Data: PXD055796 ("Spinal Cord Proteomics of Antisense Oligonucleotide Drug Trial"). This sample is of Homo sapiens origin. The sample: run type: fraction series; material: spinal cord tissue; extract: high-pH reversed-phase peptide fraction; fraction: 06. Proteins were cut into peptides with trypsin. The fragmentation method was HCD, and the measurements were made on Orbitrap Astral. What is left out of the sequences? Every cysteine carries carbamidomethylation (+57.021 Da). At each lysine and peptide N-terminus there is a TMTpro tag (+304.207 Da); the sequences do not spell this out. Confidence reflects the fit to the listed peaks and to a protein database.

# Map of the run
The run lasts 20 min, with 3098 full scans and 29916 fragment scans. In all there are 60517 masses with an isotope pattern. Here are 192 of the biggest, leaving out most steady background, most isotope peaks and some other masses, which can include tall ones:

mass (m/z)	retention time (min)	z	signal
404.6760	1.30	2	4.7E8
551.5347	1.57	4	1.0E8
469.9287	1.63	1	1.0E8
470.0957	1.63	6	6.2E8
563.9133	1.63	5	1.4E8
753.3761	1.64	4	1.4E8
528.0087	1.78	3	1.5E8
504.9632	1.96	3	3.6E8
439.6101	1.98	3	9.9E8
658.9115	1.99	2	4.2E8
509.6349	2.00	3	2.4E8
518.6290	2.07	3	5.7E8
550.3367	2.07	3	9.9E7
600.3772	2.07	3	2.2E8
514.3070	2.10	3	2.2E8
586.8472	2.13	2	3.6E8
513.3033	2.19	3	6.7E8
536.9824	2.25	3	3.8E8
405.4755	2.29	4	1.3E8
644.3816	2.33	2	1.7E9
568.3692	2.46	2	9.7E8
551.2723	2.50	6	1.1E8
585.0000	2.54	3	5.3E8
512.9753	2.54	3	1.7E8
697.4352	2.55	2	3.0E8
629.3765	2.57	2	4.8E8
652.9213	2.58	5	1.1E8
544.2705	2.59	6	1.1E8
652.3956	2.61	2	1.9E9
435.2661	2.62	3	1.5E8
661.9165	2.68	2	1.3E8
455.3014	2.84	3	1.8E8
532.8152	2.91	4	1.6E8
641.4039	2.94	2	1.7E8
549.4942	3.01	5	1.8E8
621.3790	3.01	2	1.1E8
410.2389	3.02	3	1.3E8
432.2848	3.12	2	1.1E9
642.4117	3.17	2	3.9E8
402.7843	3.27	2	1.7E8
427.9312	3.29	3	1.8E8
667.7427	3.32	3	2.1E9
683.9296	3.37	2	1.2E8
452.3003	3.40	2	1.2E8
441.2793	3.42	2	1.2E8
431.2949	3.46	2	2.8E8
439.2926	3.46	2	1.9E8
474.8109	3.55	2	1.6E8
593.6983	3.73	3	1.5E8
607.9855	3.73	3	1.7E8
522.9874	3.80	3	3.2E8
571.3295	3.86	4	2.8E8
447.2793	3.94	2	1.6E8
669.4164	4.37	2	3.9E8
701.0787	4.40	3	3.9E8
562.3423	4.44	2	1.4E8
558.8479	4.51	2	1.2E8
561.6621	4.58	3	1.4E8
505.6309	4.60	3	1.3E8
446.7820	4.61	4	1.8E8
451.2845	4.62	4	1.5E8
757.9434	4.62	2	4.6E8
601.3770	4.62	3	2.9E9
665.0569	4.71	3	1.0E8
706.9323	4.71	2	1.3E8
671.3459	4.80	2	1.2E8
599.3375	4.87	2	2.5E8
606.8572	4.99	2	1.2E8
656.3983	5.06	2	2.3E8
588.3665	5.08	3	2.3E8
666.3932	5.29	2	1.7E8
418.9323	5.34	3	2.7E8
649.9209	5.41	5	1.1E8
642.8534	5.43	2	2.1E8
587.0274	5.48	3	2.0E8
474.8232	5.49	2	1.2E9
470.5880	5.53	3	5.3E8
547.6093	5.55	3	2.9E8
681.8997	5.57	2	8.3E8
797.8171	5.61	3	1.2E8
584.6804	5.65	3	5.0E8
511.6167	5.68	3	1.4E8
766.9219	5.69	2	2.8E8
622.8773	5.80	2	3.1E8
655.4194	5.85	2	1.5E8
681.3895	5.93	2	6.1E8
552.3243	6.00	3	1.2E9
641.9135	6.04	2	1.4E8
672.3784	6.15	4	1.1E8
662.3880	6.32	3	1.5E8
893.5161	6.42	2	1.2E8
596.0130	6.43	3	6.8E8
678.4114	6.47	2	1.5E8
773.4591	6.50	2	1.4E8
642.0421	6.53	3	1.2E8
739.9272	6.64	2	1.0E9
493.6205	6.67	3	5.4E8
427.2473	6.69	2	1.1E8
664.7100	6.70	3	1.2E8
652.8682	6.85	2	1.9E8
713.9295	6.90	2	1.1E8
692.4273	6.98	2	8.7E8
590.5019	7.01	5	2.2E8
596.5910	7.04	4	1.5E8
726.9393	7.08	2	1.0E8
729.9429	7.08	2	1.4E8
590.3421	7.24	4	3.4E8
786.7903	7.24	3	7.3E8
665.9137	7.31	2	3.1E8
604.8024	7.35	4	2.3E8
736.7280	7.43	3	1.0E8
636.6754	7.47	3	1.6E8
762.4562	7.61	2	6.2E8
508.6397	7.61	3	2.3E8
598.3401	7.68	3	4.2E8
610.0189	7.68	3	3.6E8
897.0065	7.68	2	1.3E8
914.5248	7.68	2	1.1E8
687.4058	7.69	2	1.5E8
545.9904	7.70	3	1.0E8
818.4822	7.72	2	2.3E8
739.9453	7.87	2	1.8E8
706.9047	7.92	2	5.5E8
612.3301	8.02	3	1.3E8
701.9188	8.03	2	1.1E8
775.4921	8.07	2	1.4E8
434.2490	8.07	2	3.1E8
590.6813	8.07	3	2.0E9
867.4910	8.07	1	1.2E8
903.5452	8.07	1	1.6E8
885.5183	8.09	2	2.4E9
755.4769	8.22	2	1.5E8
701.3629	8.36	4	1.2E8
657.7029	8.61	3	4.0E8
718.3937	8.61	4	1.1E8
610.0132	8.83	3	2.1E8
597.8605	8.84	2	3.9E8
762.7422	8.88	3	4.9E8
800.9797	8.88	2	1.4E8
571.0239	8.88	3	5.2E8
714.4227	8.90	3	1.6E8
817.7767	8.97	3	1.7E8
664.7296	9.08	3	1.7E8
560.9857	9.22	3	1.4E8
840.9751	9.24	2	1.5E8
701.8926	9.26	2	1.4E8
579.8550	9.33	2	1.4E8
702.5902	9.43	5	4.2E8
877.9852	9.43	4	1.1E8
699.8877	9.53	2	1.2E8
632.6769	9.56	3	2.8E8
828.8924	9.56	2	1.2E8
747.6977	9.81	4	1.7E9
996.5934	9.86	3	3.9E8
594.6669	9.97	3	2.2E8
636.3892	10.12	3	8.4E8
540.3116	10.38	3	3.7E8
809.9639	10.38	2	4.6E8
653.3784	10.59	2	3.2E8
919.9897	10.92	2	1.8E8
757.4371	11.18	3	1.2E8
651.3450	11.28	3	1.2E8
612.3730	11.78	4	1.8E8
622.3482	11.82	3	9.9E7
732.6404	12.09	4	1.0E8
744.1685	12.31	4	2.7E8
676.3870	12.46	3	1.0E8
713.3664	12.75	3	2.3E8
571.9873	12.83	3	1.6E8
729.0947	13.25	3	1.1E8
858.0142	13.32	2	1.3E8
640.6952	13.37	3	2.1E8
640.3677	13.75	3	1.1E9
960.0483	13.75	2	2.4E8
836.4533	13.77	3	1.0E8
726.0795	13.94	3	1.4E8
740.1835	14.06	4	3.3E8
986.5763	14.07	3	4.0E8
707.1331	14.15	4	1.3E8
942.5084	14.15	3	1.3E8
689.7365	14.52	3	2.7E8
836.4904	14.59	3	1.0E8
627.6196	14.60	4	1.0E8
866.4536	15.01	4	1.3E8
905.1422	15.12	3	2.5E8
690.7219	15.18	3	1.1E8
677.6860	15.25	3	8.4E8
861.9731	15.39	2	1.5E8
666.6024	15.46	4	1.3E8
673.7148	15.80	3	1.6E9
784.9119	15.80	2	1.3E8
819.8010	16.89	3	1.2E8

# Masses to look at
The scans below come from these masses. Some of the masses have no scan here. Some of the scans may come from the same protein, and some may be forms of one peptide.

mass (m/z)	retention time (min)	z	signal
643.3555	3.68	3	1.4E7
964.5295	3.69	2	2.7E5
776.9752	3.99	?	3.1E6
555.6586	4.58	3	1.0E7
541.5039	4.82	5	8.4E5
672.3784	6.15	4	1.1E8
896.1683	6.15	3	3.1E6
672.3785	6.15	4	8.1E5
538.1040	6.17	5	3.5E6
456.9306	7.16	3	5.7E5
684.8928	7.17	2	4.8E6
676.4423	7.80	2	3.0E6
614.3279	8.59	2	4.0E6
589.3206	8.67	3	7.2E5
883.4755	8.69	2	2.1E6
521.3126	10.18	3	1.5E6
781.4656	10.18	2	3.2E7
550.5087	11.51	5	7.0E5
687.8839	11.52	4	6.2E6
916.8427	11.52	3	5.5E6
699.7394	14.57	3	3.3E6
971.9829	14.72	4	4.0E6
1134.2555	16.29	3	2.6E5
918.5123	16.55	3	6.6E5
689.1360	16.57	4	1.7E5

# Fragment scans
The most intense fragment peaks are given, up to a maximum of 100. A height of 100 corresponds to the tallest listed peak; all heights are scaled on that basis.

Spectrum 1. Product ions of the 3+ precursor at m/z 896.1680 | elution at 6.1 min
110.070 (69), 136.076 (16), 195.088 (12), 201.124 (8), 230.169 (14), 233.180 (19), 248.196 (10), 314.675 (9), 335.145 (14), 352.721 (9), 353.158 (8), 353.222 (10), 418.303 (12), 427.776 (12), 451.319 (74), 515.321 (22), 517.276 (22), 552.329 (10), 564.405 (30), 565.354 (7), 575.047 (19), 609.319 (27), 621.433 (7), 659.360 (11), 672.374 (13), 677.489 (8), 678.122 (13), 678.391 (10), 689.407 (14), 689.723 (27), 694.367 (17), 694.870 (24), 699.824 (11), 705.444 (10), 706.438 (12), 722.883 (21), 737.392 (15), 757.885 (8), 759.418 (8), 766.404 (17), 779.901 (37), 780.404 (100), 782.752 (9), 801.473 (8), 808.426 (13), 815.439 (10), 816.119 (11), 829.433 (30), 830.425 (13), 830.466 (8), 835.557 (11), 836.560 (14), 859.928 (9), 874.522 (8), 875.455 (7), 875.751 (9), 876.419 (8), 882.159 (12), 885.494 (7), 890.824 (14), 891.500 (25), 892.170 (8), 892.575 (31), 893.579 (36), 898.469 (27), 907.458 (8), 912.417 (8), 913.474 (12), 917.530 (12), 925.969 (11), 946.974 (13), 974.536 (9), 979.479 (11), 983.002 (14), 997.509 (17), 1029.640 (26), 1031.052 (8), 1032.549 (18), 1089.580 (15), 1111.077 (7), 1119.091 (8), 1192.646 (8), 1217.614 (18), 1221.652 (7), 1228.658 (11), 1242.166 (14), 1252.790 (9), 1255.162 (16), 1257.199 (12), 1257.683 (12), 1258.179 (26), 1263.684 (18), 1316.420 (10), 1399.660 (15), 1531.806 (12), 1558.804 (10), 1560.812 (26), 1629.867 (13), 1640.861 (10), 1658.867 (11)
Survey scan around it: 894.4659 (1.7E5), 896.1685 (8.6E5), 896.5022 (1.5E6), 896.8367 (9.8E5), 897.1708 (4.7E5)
Match: IMRPDDANVAGNVHGGTILK
Confidence: 99%
Alternatives: none in contention
Peak assignments: 110.070 Imm-H, 353.158 internal HGGT, 353.222 b3^2, 418.303 b1, 451.319 y1, 515.321 y7^2, 564.405 y2, 609.319 b8^2, 677.489 y3, 694.367 b10^2, 694.870 b10^2+i, 705.444 b3, 722.883 b11^2, 779.901 b12^2, 829.433 b13^2, 835.557 y5, 885.494 y15^2, 892.575 y6, 917.530 b5, 1029.640 y7, 1032.549 b6, 1217.614 b8, 1558.804 b12, 1640.861 b13-17

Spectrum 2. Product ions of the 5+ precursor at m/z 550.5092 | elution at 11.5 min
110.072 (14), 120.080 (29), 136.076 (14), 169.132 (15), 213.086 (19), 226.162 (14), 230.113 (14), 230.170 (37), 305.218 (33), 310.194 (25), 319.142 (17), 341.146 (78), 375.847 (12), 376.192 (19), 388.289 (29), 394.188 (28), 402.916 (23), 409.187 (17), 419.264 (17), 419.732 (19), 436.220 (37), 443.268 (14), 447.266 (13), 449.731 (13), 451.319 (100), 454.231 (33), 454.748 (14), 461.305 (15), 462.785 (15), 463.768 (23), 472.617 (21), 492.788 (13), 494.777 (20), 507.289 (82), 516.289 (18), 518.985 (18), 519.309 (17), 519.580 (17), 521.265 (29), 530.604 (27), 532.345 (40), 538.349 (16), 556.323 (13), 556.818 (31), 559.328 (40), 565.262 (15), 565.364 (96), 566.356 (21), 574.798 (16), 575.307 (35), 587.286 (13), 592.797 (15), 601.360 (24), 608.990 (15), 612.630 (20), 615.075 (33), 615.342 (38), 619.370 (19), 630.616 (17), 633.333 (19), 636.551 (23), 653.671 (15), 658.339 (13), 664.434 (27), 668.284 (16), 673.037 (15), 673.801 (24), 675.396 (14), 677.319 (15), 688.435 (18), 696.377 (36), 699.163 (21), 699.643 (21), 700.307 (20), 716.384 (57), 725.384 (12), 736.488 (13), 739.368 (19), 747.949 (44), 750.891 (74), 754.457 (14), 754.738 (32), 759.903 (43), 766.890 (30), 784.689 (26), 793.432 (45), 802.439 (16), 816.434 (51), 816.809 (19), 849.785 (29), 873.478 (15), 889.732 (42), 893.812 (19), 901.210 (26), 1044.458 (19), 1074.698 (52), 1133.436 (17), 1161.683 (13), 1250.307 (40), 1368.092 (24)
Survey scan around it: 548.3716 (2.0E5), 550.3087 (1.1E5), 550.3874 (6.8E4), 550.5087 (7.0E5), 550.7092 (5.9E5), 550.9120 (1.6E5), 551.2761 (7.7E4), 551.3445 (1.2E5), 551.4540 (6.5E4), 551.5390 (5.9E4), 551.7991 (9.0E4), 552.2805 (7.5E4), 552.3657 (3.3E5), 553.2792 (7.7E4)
Match: NLSLSGHVGFDSLPDQLVNK
Confidence: 99%
Alternatives: none in contention
Peak assignments: 110.072 Imm-H, 120.080 Imm-F, 226.162 y1^2, 341.146 internal PDQ, 419.264 b1, 451.319 y1, 454.231 internal LPDQ, 507.289 b7^2, 532.345 b2, 556.818 b8^2, 559.328 y7^2, 565.364 y2, 601.360 b3-18, 619.370 b3, 664.434 y3, 673.037 y16^3, 716.384 b11^2, 750.891 b12-18^2, 759.903 b12^2, 816.434 b13^2

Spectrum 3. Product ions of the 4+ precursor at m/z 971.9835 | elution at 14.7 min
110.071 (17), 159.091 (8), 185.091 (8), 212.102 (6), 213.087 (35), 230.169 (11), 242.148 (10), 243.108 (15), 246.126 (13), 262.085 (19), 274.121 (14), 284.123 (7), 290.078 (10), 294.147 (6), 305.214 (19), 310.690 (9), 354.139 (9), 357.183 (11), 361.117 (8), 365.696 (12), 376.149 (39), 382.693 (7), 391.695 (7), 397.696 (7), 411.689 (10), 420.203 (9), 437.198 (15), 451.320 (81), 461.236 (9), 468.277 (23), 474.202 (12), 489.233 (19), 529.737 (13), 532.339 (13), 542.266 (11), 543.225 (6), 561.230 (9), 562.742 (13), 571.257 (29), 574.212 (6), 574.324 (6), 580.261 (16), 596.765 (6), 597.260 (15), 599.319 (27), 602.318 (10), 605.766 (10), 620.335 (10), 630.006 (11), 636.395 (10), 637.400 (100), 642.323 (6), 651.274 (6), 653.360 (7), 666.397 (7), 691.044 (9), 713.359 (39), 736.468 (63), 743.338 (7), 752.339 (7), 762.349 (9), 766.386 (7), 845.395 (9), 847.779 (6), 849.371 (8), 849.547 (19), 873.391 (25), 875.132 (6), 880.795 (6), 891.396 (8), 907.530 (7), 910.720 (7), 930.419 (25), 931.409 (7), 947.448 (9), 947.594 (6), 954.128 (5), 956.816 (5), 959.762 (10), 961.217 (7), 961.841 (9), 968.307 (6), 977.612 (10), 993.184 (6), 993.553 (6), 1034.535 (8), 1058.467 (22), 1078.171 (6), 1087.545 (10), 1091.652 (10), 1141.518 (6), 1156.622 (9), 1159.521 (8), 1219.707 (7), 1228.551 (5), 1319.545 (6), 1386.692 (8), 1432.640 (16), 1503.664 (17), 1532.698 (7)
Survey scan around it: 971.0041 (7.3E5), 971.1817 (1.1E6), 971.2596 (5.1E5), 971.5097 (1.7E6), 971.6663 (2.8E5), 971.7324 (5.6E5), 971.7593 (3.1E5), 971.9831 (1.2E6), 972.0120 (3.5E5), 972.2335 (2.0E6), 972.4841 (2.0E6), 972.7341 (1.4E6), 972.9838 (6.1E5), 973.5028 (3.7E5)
Match: YMNCGQTCIAPDYILCEASLQNQIVWK via the M+1 peak
Confidence: 99%
Alternatives: none in contention
Peak assignments: 159.091 Imm-W, 284.123 internal APD, 305.214 tag ion, 310.690 y2-17^2, 361.117 internal CEA, 376.149 internal PDY, 451.320 y1, 468.277 b1, 474.202 internal LCEA, 489.233 internal PDYI, 599.319 b2, 602.318 internal PDYIL, 637.400 y2, 713.359 b3, 736.468 y3, 762.349 internal PDYILC, 845.395 a4, 849.547 y4, 873.391 b4, 930.419 b5, 977.612 y5, 1058.467 b6, 1091.652 y6, 1141.518 b7-18, 1159.521 b7, 1219.707 y7, 1319.545 b8, 1432.640 b9, 1503.664 b10

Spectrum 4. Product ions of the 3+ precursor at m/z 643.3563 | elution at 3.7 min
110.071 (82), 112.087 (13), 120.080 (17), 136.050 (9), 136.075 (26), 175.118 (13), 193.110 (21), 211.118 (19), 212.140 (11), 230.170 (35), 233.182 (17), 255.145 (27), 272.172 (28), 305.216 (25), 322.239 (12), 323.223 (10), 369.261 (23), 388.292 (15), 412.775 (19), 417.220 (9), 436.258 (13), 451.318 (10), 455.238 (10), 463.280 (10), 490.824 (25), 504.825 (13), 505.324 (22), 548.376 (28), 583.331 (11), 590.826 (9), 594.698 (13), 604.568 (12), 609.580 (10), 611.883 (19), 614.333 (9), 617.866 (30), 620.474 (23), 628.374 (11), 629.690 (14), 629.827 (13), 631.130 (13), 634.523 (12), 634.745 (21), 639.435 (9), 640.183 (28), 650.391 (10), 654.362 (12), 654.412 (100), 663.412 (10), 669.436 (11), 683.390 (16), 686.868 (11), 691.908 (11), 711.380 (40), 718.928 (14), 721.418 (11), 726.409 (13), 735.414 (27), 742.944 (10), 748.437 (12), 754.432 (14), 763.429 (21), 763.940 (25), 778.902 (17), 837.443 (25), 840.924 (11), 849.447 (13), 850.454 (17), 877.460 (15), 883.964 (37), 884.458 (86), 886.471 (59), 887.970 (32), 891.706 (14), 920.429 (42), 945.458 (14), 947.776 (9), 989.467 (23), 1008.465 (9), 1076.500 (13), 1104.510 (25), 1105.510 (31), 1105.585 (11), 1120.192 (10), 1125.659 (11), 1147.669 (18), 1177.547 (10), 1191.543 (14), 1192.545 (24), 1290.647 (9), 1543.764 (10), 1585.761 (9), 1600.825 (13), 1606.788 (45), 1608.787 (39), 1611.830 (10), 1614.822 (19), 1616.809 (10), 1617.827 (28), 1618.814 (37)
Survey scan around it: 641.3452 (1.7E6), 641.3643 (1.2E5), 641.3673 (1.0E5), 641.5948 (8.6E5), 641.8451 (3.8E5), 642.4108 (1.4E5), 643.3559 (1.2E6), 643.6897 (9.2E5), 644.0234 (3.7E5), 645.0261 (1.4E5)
Match: KSPSPEFSGMPR
Confidence: 99%
Alternatives: none in contention
Peak assignments: 112.087 Imm-R-17, 120.080 Imm-F, 175.118 y1, 255.145 y2-17, 272.172 y2, 305.216 tag ion, 369.261 b1^2, 412.775 b2^2, 504.825 b4^2, 617.866 b6^2, 726.409 b8-17^2, 754.432 b9-18^2, 763.429 b9^2, 920.429 y8, 1104.510 y10, 1105.510 y10+i, 1191.543 y11

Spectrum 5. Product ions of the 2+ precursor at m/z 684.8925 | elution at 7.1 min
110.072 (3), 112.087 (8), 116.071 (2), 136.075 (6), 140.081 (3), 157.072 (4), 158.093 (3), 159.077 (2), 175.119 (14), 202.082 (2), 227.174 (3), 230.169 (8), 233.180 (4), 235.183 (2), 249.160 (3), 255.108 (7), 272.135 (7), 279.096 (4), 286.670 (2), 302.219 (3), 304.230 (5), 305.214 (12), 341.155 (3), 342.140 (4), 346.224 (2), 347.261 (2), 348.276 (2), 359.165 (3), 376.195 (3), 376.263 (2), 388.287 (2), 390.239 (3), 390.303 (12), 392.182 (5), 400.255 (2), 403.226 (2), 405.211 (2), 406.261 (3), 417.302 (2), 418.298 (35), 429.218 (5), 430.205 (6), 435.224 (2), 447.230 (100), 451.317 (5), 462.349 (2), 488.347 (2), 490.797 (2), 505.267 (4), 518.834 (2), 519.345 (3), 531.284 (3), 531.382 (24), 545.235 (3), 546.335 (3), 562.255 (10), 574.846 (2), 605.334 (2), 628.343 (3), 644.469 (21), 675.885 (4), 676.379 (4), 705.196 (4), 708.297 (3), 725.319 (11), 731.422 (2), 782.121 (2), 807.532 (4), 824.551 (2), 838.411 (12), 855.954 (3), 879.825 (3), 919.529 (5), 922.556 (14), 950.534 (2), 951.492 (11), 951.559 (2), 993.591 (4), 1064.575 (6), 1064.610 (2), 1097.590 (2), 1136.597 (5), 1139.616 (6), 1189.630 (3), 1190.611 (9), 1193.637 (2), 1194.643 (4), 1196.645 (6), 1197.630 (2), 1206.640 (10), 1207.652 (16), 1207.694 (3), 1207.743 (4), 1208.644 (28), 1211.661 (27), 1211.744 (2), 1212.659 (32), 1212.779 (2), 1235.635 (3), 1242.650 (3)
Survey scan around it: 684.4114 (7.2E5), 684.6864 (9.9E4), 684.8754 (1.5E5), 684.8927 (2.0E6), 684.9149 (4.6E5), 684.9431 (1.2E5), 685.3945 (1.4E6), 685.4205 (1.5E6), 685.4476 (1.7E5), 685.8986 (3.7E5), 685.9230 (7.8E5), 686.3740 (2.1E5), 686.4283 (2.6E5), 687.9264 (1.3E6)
Match: LLIYDASNR
Confidence: 99%
Alternatives: none in contention
Peak assignments: 112.087 Imm-R-17, 136.075 Imm-Y, 158.093 y1-17, 159.077 internal AS, 175.119 y1, 202.082 internal SN, 227.174 internal LI, 272.135 y2-17, 279.096 internal YD, 305.214 tag ion, 359.165 y3-17, 376.195 y3, 390.239 internal LIY, 390.303 a1, 392.182 internal IYD, 418.298 b1, 429.218 y4-18, 430.205 y4-17, 447.230 y4, 505.267 internal LIYD, 531.382 b2, 545.235 y5-17, 562.255 y5, 644.469 b3, 675.885 precursor-18^2, 676.379 precursor-17^2, 708.297 y6-17, 725.319 y6, 807.532 b4, 838.411 y7, 922.556 b5, 951.492 y8, 993.591 b6

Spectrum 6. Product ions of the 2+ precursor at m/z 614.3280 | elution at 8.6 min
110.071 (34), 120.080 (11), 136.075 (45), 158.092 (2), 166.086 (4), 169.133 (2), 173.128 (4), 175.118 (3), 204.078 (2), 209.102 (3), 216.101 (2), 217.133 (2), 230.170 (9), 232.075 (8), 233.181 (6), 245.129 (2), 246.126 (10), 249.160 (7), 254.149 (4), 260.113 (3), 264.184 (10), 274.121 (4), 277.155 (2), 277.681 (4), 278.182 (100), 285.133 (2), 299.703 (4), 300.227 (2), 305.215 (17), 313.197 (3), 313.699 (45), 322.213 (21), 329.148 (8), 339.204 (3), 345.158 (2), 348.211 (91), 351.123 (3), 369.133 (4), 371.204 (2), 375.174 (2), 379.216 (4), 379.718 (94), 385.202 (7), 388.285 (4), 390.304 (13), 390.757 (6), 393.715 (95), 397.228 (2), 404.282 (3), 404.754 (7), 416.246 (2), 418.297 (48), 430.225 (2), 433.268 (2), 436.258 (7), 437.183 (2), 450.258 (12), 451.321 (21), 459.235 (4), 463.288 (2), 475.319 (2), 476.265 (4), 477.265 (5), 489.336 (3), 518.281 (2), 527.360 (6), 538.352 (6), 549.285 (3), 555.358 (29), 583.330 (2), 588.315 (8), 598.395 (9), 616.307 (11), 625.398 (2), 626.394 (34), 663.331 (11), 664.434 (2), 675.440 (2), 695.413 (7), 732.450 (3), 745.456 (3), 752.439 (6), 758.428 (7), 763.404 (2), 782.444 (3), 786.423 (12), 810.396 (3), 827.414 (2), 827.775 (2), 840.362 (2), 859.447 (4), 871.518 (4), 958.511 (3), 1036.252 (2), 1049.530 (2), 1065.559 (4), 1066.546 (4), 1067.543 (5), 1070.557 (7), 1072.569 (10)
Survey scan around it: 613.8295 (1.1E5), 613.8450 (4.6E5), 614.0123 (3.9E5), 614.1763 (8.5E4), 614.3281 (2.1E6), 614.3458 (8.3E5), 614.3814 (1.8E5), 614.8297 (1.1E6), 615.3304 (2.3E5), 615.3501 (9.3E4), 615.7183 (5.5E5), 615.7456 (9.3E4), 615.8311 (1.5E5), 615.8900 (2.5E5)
Match: IHACLYF
Confidence: 95%
Alternatives: none in contention
Peak assignments: 110.071 Imm-H, 120.080 Imm-F, 136.075 Imm-Y, 166.086 y1, 305.215 tag ion, 329.148 y2, 345.158 internal ACL, 369.133 internal HAC, 390.304 a1, 393.715 b4^2, 418.297 b1, 437.183 internal CLY, 450.258 b5^2, 527.360 a2, 555.358 b2, 598.395 a3, 626.394 b3, 758.428 a4, 786.423 b4

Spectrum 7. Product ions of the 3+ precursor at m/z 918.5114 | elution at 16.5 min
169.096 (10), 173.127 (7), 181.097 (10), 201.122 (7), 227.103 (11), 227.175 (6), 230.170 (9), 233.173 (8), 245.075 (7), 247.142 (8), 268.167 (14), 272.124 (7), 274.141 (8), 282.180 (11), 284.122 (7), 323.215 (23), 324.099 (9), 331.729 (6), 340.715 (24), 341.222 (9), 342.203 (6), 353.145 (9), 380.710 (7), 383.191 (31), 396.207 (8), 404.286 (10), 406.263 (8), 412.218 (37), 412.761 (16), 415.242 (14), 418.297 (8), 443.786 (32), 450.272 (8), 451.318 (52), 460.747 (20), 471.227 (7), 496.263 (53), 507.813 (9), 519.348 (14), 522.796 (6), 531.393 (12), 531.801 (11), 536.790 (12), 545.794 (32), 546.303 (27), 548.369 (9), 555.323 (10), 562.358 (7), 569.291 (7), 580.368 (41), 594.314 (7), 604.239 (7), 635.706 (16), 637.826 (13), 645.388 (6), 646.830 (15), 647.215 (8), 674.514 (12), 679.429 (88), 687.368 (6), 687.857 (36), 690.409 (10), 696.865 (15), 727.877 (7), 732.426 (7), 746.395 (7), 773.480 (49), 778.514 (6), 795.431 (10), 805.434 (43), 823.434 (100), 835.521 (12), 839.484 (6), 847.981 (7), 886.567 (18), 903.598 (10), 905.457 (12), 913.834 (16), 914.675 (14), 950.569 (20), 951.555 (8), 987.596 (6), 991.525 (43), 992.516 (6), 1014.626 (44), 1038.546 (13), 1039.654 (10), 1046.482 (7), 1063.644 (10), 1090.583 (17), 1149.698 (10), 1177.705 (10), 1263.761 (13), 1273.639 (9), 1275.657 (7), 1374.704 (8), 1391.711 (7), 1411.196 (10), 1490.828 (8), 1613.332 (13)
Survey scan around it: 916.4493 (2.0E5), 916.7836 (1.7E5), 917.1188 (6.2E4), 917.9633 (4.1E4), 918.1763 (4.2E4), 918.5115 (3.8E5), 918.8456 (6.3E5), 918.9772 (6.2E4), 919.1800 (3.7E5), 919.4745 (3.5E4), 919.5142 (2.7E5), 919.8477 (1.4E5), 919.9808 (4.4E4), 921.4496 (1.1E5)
Match: TLSGCPAVDSVVSLLDGVVEK
Confidence: 99%
Alternatives: none in contention
Peak assignments: 268.167 internal PAV, 272.124 internal DGV, 342.203 internal LLD, 383.191 internal PAVD, 406.263 b1, 451.318 y1, 519.348 b2, 562.358 y2-18, 569.291 internal PAVDSV, 580.368 y2, 645.388 b4-18, 679.429 y3, 778.514 y4, 805.434 b5-18, 823.434 b5, 835.521 y5, 991.525 b7, 1063.644 y7, 1090.583 b8, 1263.761 y9, 1391.711 b11

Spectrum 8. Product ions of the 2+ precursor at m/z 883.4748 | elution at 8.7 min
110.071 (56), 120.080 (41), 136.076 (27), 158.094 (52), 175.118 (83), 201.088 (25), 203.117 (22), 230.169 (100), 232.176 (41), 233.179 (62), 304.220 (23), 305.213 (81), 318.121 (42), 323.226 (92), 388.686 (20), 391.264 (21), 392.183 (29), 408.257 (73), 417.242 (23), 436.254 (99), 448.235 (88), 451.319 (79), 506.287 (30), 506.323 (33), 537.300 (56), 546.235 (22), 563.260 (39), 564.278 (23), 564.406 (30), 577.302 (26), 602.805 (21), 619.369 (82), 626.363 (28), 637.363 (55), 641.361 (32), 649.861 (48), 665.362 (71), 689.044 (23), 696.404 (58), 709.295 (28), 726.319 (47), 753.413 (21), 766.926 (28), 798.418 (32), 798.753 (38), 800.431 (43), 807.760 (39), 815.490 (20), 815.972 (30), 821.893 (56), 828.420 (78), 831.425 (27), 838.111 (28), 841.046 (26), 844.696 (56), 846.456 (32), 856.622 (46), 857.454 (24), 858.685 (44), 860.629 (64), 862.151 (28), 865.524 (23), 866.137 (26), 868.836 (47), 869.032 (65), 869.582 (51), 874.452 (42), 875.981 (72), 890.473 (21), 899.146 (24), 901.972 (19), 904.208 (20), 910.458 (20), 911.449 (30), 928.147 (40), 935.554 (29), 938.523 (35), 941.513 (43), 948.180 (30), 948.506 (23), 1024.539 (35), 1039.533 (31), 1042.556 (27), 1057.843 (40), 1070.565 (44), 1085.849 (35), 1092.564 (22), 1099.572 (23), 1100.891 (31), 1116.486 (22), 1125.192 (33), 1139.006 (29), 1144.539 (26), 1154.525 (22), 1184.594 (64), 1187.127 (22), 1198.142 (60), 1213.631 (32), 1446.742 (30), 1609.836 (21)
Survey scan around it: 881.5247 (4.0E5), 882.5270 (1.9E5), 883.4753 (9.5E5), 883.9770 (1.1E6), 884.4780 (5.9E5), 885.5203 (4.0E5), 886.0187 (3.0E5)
Match: MTQYLENMK
Confidence: 99%
Alternatives: none in contention
Peak assignments: 136.076 Imm-Y, 305.213 tag ion, 408.257 a1, 436.254 b1, 451.319 y1, 537.300 b2, 637.363 a3, 665.362 b3, 696.404 y3, 800.431 a4, 828.420 b4, 938.523 y5, 941.513 b5, 1042.556 a6, 1070.565 b6, 1184.594 b7

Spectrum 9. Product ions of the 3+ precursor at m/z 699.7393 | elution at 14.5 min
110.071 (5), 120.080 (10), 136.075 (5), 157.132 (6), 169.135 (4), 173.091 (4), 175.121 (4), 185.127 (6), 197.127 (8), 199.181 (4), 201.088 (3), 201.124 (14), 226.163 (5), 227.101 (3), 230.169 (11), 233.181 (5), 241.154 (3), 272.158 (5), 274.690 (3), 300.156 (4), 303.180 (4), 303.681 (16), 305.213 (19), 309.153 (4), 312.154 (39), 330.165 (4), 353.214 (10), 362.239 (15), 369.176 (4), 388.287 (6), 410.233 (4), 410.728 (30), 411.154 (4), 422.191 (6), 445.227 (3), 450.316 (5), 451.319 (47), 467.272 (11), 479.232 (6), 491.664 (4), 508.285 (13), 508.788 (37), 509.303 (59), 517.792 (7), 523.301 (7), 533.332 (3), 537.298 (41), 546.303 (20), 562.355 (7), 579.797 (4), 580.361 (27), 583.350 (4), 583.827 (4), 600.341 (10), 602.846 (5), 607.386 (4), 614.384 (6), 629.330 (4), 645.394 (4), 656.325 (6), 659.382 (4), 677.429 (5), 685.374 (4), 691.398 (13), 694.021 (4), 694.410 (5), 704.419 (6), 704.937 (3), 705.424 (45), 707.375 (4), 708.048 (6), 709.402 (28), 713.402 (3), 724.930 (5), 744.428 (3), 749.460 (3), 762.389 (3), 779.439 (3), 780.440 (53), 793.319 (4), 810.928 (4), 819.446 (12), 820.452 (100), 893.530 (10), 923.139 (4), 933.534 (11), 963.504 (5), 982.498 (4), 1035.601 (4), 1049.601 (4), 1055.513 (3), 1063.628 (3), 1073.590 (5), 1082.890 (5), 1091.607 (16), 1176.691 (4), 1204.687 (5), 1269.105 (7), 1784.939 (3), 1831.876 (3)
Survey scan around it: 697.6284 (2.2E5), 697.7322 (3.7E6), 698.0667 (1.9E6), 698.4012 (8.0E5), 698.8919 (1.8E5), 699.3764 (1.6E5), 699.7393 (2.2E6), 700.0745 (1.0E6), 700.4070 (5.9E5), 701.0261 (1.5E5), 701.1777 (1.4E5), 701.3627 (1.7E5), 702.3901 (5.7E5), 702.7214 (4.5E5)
Match: GFPVDLTGLIAEEK
Confidence: 99%
Alternatives: none in contention
Peak assignments: 120.080 Imm-F, 157.132 internal IA-28, 173.091 internal AE-28, 185.127 internal IA, 197.127 internal PV, 201.088 internal AE, 226.163 y1^2, 272.158 internal LTG, 305.213 tag ion, 312.154 internal PVD, 330.165 internal DLT, 362.239 b1, 451.319 y1, 509.303 b2, 562.355 y2-18, 580.361 y2, 677.429 a4, 691.398 y3-18, 705.424 b4, 709.402 y3, 780.440 y4, 820.452 b5, 893.530 y5, 933.534 b6, 1063.628 y7, 1073.590 b8-18, 1091.607 b8, 1176.691 a9, 1204.687 b9

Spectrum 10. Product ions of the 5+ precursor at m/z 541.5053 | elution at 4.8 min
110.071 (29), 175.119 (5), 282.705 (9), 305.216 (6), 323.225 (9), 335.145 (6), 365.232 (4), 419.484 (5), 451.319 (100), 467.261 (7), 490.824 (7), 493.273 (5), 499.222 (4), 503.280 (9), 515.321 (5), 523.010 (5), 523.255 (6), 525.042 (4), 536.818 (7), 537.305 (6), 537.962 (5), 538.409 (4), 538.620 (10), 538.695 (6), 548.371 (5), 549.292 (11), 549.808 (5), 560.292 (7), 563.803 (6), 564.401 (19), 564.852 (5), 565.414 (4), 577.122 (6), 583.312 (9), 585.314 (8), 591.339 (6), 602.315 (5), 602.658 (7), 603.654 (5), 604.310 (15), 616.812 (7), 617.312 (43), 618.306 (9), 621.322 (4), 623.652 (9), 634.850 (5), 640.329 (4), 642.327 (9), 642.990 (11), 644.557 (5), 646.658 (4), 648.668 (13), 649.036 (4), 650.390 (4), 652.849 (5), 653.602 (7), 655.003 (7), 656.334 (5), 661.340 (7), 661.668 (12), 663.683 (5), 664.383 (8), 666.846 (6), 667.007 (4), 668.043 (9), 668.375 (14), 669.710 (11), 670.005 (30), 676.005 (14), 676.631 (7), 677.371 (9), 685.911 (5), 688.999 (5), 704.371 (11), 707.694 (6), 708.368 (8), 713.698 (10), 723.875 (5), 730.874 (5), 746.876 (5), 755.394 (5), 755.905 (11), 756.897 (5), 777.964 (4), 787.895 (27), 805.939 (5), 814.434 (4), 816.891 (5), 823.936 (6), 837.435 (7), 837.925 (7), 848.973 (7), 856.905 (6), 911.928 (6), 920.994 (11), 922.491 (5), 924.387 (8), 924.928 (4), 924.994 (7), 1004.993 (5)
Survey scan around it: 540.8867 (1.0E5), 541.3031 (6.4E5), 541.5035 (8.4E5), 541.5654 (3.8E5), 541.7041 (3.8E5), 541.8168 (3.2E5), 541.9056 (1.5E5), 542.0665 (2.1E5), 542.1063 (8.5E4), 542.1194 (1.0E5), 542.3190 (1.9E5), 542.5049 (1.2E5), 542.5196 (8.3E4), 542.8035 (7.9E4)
Match: IM[Oxidation]RPDDANVAGNVHGGTILK via the M+1 peak
Confidence: 90%
Alternatives: IMRP[Oxidation]DDANVAGNVHGGTILK via the M+1 peak [10%]
These differ only in where the modification sits.
Peak assignments (top candidate): 110.071 Imm-H, 282.705 y2^2, 305.216 tag ion, 451.319 y1, 467.261 b5^2, 515.321 y7^2, 560.292 b7^2, 564.401 y2, 564.852 y8^2, 604.310 b14^3, 617.312 b8^2, 642.327 b16^3, 650.390 y10^2, 666.846 b9^2, 676.005 b17^3, 685.911 y11^2, 713.698 b18^3, 730.874 b11^2, 787.895 b12^2, 837.435 b13^2, 1004.993 b17-17^2

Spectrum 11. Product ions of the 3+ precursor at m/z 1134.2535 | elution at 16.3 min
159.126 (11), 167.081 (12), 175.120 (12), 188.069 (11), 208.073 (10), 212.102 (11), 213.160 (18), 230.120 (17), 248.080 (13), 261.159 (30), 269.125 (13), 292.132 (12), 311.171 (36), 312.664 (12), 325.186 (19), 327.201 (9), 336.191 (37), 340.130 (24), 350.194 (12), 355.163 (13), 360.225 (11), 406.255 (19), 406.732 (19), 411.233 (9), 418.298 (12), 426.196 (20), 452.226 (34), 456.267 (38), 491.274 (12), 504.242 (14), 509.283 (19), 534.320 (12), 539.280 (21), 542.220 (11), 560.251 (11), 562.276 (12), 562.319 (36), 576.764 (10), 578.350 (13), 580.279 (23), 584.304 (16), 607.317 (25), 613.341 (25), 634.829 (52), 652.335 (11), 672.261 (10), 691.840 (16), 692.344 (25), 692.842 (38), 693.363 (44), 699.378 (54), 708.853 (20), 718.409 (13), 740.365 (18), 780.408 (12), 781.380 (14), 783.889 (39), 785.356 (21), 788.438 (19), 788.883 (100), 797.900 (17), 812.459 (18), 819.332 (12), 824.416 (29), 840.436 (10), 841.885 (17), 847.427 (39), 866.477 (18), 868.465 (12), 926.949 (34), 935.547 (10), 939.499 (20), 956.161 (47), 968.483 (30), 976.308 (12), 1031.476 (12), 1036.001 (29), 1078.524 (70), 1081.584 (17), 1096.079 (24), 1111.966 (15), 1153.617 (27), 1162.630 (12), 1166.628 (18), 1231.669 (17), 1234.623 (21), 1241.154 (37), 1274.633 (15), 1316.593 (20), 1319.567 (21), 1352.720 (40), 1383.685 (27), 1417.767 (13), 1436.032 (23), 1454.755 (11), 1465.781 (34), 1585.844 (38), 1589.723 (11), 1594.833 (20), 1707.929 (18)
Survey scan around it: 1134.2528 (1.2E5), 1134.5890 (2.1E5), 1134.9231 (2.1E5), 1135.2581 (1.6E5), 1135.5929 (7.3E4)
Match: DAAHLVNQDDPNVLEIWNLVFIQYNR
Confidence: 99%
Alternatives: none in contention
Peak assignments: 175.120 y1, 311.171 internal PNV, 327.201 internal LVN, 350.194 b4^2, 360.225 internal LVF, 406.732 b5^2, 426.196 internal DPNV, 452.226 y3, 456.267 b6^2, 491.274 b2, 534.320 a3, 562.276 y4-18, 562.319 b3, 580.279 y4, 634.829 b9^2, 692.344 b10^2, 692.842 b10^2+i, 693.363 y5, 699.378 b4, 788.883 b12-18^2, 797.900 b12^2, 812.459 b5, 840.436 y6, 847.427 b13^2, 939.499 y7, 968.483 b15^2, 1153.617 b8, 1166.628 y9, 1352.720 y10, 1383.685 b10, 1465.781 y11, 1594.833 y12, 1707.929 y13

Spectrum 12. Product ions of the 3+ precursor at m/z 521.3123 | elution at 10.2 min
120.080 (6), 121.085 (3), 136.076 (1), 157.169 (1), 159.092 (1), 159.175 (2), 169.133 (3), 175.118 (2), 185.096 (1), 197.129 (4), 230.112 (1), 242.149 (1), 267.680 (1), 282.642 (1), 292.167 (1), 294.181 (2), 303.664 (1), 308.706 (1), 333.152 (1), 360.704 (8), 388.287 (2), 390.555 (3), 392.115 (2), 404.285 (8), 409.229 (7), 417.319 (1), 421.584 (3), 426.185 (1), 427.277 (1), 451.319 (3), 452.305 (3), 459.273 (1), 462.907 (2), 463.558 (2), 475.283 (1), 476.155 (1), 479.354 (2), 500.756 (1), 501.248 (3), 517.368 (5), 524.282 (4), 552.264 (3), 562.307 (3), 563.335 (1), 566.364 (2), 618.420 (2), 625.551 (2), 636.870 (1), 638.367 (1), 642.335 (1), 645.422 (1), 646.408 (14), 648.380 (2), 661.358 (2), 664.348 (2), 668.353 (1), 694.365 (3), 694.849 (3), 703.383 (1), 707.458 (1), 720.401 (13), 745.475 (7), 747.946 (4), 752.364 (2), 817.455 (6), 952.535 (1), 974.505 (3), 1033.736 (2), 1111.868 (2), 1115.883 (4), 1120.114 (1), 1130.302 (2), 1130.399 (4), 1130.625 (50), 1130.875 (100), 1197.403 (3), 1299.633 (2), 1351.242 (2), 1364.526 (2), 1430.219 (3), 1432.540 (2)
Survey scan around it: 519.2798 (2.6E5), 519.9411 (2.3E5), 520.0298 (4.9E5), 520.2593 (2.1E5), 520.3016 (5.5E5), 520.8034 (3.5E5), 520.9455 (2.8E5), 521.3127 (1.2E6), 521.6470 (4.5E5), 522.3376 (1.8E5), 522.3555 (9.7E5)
Match: VLEVPPVVYSR
Confidence: 99%
Alternatives: none in contention
Peak assignments: 136.076 Imm-Y, 175.118 y1, 294.181 internal VPP, 303.664 y5-17^2, 360.704 y6^2, 404.285 b1, 409.229 y7^2, 517.368 b2, 524.282 y4, 618.420 a3, 646.408 b3, 703.383 y6-17, 720.401 y6, 745.475 b4, 817.455 y7

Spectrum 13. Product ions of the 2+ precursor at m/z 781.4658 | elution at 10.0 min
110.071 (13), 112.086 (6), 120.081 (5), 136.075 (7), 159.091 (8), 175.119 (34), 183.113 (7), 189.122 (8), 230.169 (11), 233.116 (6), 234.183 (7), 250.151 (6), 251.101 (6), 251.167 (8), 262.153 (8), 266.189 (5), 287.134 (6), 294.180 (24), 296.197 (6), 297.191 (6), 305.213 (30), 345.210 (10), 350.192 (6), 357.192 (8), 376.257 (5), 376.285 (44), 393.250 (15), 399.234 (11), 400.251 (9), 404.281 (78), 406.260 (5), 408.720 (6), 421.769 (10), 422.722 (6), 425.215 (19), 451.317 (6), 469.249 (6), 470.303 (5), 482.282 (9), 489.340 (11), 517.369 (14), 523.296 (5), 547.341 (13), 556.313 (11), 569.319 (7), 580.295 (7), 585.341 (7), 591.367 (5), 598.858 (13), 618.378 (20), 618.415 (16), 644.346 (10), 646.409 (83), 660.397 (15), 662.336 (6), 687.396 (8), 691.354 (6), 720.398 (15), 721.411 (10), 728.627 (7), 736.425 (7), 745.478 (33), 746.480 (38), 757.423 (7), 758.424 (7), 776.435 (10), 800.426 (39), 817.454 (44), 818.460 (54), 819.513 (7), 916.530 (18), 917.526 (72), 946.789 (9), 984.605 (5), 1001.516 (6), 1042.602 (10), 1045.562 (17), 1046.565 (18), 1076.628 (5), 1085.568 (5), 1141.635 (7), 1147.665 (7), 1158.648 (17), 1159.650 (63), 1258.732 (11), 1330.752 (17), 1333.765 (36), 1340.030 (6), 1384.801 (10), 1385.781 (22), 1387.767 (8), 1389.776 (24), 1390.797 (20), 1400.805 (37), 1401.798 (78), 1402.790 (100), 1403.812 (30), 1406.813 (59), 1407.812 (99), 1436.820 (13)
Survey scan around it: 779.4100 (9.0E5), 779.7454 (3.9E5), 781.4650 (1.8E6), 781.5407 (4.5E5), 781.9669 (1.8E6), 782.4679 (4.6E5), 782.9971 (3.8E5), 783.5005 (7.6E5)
The same neutral mass as scan 12, in a different charge state and at about the same time. Shared peaks include scan 12's b1, b2, b3, b4, y1, y6 and y7.
Match: VLEVPPVVYSR
Confidence: 99%
Alternatives: none in contention
Peak assignments: 112.086 Imm-R-17, 136.075 Imm-Y, 175.119 y1, 262.153 y2, 294.180 internal VPP, 296.197 internal PVV, 305.213 tag ion, 376.285 a1, 393.250 internal VPPV, 404.281 b1, 425.215 y3, 517.369 b2, 523.296 y9^2, 556.313 internal PPVVY, 618.415 a3, 646.409 b3, 720.398 y6, 745.478 b4, 800.426 y7-17, 817.454 y7, 916.530 y8, 1045.562 y9, 1046.565 y9+i, 1141.635 y10-17, 1158.648 y10

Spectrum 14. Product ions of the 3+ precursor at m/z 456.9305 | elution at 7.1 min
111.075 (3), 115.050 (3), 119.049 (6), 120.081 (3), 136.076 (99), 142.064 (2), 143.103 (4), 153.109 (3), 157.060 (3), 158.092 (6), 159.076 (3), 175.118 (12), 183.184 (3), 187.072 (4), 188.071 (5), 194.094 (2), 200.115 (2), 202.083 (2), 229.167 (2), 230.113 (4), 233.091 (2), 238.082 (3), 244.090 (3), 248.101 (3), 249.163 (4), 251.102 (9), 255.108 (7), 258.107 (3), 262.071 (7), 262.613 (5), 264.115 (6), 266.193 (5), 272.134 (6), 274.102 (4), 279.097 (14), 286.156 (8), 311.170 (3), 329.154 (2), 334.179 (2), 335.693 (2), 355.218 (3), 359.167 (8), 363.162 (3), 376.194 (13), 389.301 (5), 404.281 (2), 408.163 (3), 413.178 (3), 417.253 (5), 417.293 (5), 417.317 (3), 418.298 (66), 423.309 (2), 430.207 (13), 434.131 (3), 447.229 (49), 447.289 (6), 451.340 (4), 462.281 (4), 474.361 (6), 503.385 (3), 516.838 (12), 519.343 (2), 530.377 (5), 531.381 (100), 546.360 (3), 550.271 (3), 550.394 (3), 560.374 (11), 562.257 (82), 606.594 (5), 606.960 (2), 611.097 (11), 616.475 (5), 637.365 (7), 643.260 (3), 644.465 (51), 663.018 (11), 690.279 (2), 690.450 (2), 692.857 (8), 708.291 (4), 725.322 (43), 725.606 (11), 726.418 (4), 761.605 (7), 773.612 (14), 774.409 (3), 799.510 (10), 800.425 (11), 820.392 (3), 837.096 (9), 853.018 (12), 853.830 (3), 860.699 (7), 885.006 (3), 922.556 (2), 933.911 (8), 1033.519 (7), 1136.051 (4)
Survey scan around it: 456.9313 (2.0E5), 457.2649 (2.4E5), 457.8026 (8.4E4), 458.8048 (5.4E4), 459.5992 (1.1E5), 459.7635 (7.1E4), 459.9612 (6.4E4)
Same neutral mass as scan 5, at another charge and at about the same time. Shared peaks include scan 5's b2, b3, b5, y1, y3, y4, y5 and y6.
Match: LLIYDASNR
Confidence: 99%
Alternatives: none in contention
Peak assignments: 136.076 Imm-Y, 158.092 y1-17, 159.076 internal AS, 175.118 y1, 187.072 internal DA, 202.083 internal SN, 251.102 internal YD-28, 272.134 y2-17, 274.102 internal DAS, 279.097 internal YD, 359.167 y3-17, 363.162 y6^2, 376.194 y3, 418.298 b1, 430.207 y4-17, 447.229 y4, 503.385 a2, 531.381 b2, 562.257 y5, 616.475 a3, 644.465 b3, 708.291 y6-17, 725.322 y6, 820.392 y7-18, 922.556 b5

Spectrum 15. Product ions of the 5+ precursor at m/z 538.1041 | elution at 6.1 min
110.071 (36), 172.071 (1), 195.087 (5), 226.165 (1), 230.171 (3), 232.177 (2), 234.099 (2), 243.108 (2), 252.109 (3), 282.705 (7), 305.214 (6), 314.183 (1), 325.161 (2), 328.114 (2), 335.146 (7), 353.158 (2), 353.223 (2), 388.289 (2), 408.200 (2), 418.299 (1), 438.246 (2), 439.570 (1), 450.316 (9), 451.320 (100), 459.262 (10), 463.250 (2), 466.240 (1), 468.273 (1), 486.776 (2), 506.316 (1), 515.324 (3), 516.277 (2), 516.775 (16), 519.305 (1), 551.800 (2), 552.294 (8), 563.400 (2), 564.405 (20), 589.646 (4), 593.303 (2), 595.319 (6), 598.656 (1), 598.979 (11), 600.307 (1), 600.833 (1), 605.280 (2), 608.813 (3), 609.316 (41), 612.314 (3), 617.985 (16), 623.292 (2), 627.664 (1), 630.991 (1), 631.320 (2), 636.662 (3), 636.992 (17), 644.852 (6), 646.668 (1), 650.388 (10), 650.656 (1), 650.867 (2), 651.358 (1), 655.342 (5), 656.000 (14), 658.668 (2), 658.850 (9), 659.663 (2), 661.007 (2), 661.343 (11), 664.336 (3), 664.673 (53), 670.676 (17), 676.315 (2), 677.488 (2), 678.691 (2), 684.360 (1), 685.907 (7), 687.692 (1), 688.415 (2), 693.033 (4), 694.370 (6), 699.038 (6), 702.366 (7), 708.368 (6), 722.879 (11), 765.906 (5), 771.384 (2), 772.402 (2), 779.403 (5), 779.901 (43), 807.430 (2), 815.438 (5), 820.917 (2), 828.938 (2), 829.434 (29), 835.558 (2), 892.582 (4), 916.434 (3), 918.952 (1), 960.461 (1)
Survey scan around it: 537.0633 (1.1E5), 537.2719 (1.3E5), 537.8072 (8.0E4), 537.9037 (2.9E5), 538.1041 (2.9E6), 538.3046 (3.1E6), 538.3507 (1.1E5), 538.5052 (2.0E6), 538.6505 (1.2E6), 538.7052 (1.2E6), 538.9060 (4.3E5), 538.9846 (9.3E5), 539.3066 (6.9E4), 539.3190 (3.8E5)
The same neutral mass as scan 1, at another charge and at about the same time. The peaks in common include that scan's b12^2, b13^2, y1, y2, y3, y5, y6 and y7^2.
Match: IMRPDDANVAGNVHGGTILK
Confidence: 99%
Alternatives: none in contention
Peak assignments: 110.071 Imm-H, 172.071 internal GN, 195.087 internal HG, 226.165 y1^2, 243.108 internal AGN, 252.109 internal HGG, 282.705 y2^2, 305.214 tag ion, 328.114 internal PDD, 353.158 internal HGGT, 353.223 b3^2, 408.200 internal GNVH, 418.299 b1, 451.320 y1, 459.262 b5^2, 506.316 y7-18^2, 515.324 y7^2, 516.775 b6^2, 552.294 b7^2, 564.405 y2, 598.979 b14^3, 600.307 b8-18^2, 609.316 b8^2, 617.985 b15^3, 636.992 b16^3, 650.388 y10^2, 658.850 b9^2, 670.676 b17^3, 677.488 y3, 685.907 y11^2, 688.415 b3-17, 694.370 b10^2, 708.368 b18^3, 722.879 b11^2, 771.384 b12-17^2, 779.901 b12^2, 820.917 b13-17^2, 829.434 b13^2, 835.558 y5, 892.582 y6

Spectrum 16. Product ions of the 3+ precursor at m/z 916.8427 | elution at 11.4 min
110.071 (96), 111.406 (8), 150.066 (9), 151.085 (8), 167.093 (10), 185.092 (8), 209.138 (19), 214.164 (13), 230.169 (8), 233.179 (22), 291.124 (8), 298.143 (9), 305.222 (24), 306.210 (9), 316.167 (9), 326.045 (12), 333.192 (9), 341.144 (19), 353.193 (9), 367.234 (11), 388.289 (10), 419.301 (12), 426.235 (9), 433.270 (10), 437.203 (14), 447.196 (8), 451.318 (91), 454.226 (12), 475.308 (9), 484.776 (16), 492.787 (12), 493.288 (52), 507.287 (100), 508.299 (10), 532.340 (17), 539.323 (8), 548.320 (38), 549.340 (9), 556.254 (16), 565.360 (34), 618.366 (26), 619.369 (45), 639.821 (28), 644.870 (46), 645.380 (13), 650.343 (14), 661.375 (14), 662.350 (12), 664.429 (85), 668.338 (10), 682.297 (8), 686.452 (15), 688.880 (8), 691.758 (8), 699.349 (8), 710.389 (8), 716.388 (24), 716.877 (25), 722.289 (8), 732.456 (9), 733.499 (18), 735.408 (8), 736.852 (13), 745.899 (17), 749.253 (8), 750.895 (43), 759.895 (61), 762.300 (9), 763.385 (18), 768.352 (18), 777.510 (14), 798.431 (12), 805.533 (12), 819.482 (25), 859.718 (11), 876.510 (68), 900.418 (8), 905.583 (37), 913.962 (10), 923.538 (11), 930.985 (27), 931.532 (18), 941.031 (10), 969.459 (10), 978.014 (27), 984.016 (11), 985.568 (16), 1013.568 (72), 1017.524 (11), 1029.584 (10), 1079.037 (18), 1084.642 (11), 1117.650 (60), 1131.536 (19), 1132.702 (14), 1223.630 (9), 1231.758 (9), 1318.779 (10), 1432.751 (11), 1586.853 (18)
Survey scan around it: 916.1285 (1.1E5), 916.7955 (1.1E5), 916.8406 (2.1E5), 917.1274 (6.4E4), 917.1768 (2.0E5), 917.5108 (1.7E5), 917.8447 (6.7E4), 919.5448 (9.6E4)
The same neutral mass as scan 2, in a different charge state and at about the same time. Recurring here: that scan's b2, b3, b7^2, b12^2, y1, y2 and y3.
Match: NLSLSGHVGFDSLPDQLVNK
Confidence: 99%
Alternatives: none in contention
Peak assignments: 110.071 Imm-H, 341.144 internal PDQ, 451.318 y1, 454.226 internal LPDQ, 507.287 b7^2, 532.340 b2, 565.360 y2, 619.369 b3, 664.429 y3, 732.456 b4, 750.895 b12-18^2, 759.895 b12^2, 777.510 y4, 819.482 b5, 876.510 b6, 913.962 b15-17^2, 985.568 a7, 1013.568 b7, 1117.650 y7

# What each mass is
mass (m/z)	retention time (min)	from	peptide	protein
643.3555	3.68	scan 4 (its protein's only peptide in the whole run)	KSPSPEFSGMPR	FOLH1B (or a close relative) (rests on one peptide)
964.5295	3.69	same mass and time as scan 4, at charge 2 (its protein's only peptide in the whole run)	KSPSPEFSGMPR	FOLH1B (or a close relative) (rests on one peptide)
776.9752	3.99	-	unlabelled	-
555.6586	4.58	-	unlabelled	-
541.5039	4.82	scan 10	IM[Oxidation]RPDDANVAGNVHGGTILK via the M+1 peak (site uncertain)	ACOT7
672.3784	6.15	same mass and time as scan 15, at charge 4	IMRPDDANVAGNVHGGTILK	ACOT7
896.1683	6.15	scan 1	IMRPDDANVAGNVHGGTILK	ACOT7
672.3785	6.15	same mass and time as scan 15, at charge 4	IMRPDDANVAGNVHGGTILK	ACOT7
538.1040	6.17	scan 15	IMRPDDANVAGNVHGGTILK	ACOT7
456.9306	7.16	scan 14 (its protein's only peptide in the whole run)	LLIYDASNR	IGKV3D-11 (or a close relative) (rests on one peptide)
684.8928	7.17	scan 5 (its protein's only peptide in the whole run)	LLIYDASNR	IGKV3D-11 (or a close relative) (rests on one peptide)
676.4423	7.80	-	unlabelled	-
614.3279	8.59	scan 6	IHACLYF	SEPTIN11
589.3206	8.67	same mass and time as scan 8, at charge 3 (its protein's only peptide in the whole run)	MTQYLENMK	CYB5R2 (rests on one peptide)
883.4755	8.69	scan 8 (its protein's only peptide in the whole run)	MTQYLENMK	CYB5R2 (rests on one peptide)
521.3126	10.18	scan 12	VLEVPPVVYSR	ACOT7
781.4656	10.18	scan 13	VLEVPPVVYSR	ACOT7
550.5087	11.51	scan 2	NLSLSGHVGFDSLPDQLVNK	SEPTIN11
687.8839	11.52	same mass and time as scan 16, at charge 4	NLSLSGHVGFDSLPDQLVNK	SEPTIN11
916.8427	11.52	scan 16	NLSLSGHVGFDSLPDQLVNK	SEPTIN11
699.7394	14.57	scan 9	GFPVDLTGLIAEEK	AARS1
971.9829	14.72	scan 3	YMNCGQTCIAPDYILCEASLQNQIVWK via the M+1 peak	ALDH3A2
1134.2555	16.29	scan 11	DAAHLVNQDDPNVLEIWNLVFIQYNR	AARS1
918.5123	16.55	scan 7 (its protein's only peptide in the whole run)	TLSGCPAVDSVVSLLDGVVEK	MAEA (rests on one peptide)
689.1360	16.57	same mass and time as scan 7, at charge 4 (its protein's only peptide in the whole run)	TLSGCPAVDSVVSLLDGVVEK	MAEA (rests on one peptide)

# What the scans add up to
- Scans 1, 10, 12, 13 and 15: 2 peptides of Cytosolic acyl coenzyme A thioester hydrolase (ACOT7, O00154). These scans cover residues 59-78 and 173-183 of its 380 residues.
- Scans 2, 6 and 16: 2 peptides of Septin-11 (SEPTIN11, Q9NVA2). These scans cover residues 15-34 and 147-153 of its 429 residues.
- Scans 9 and 11: 2 peptides of Alanine--tRNA ligase, cytoplasmic (AARS1, P49588). These scans cover residues 199-224 and 419-432 of its 968 residues.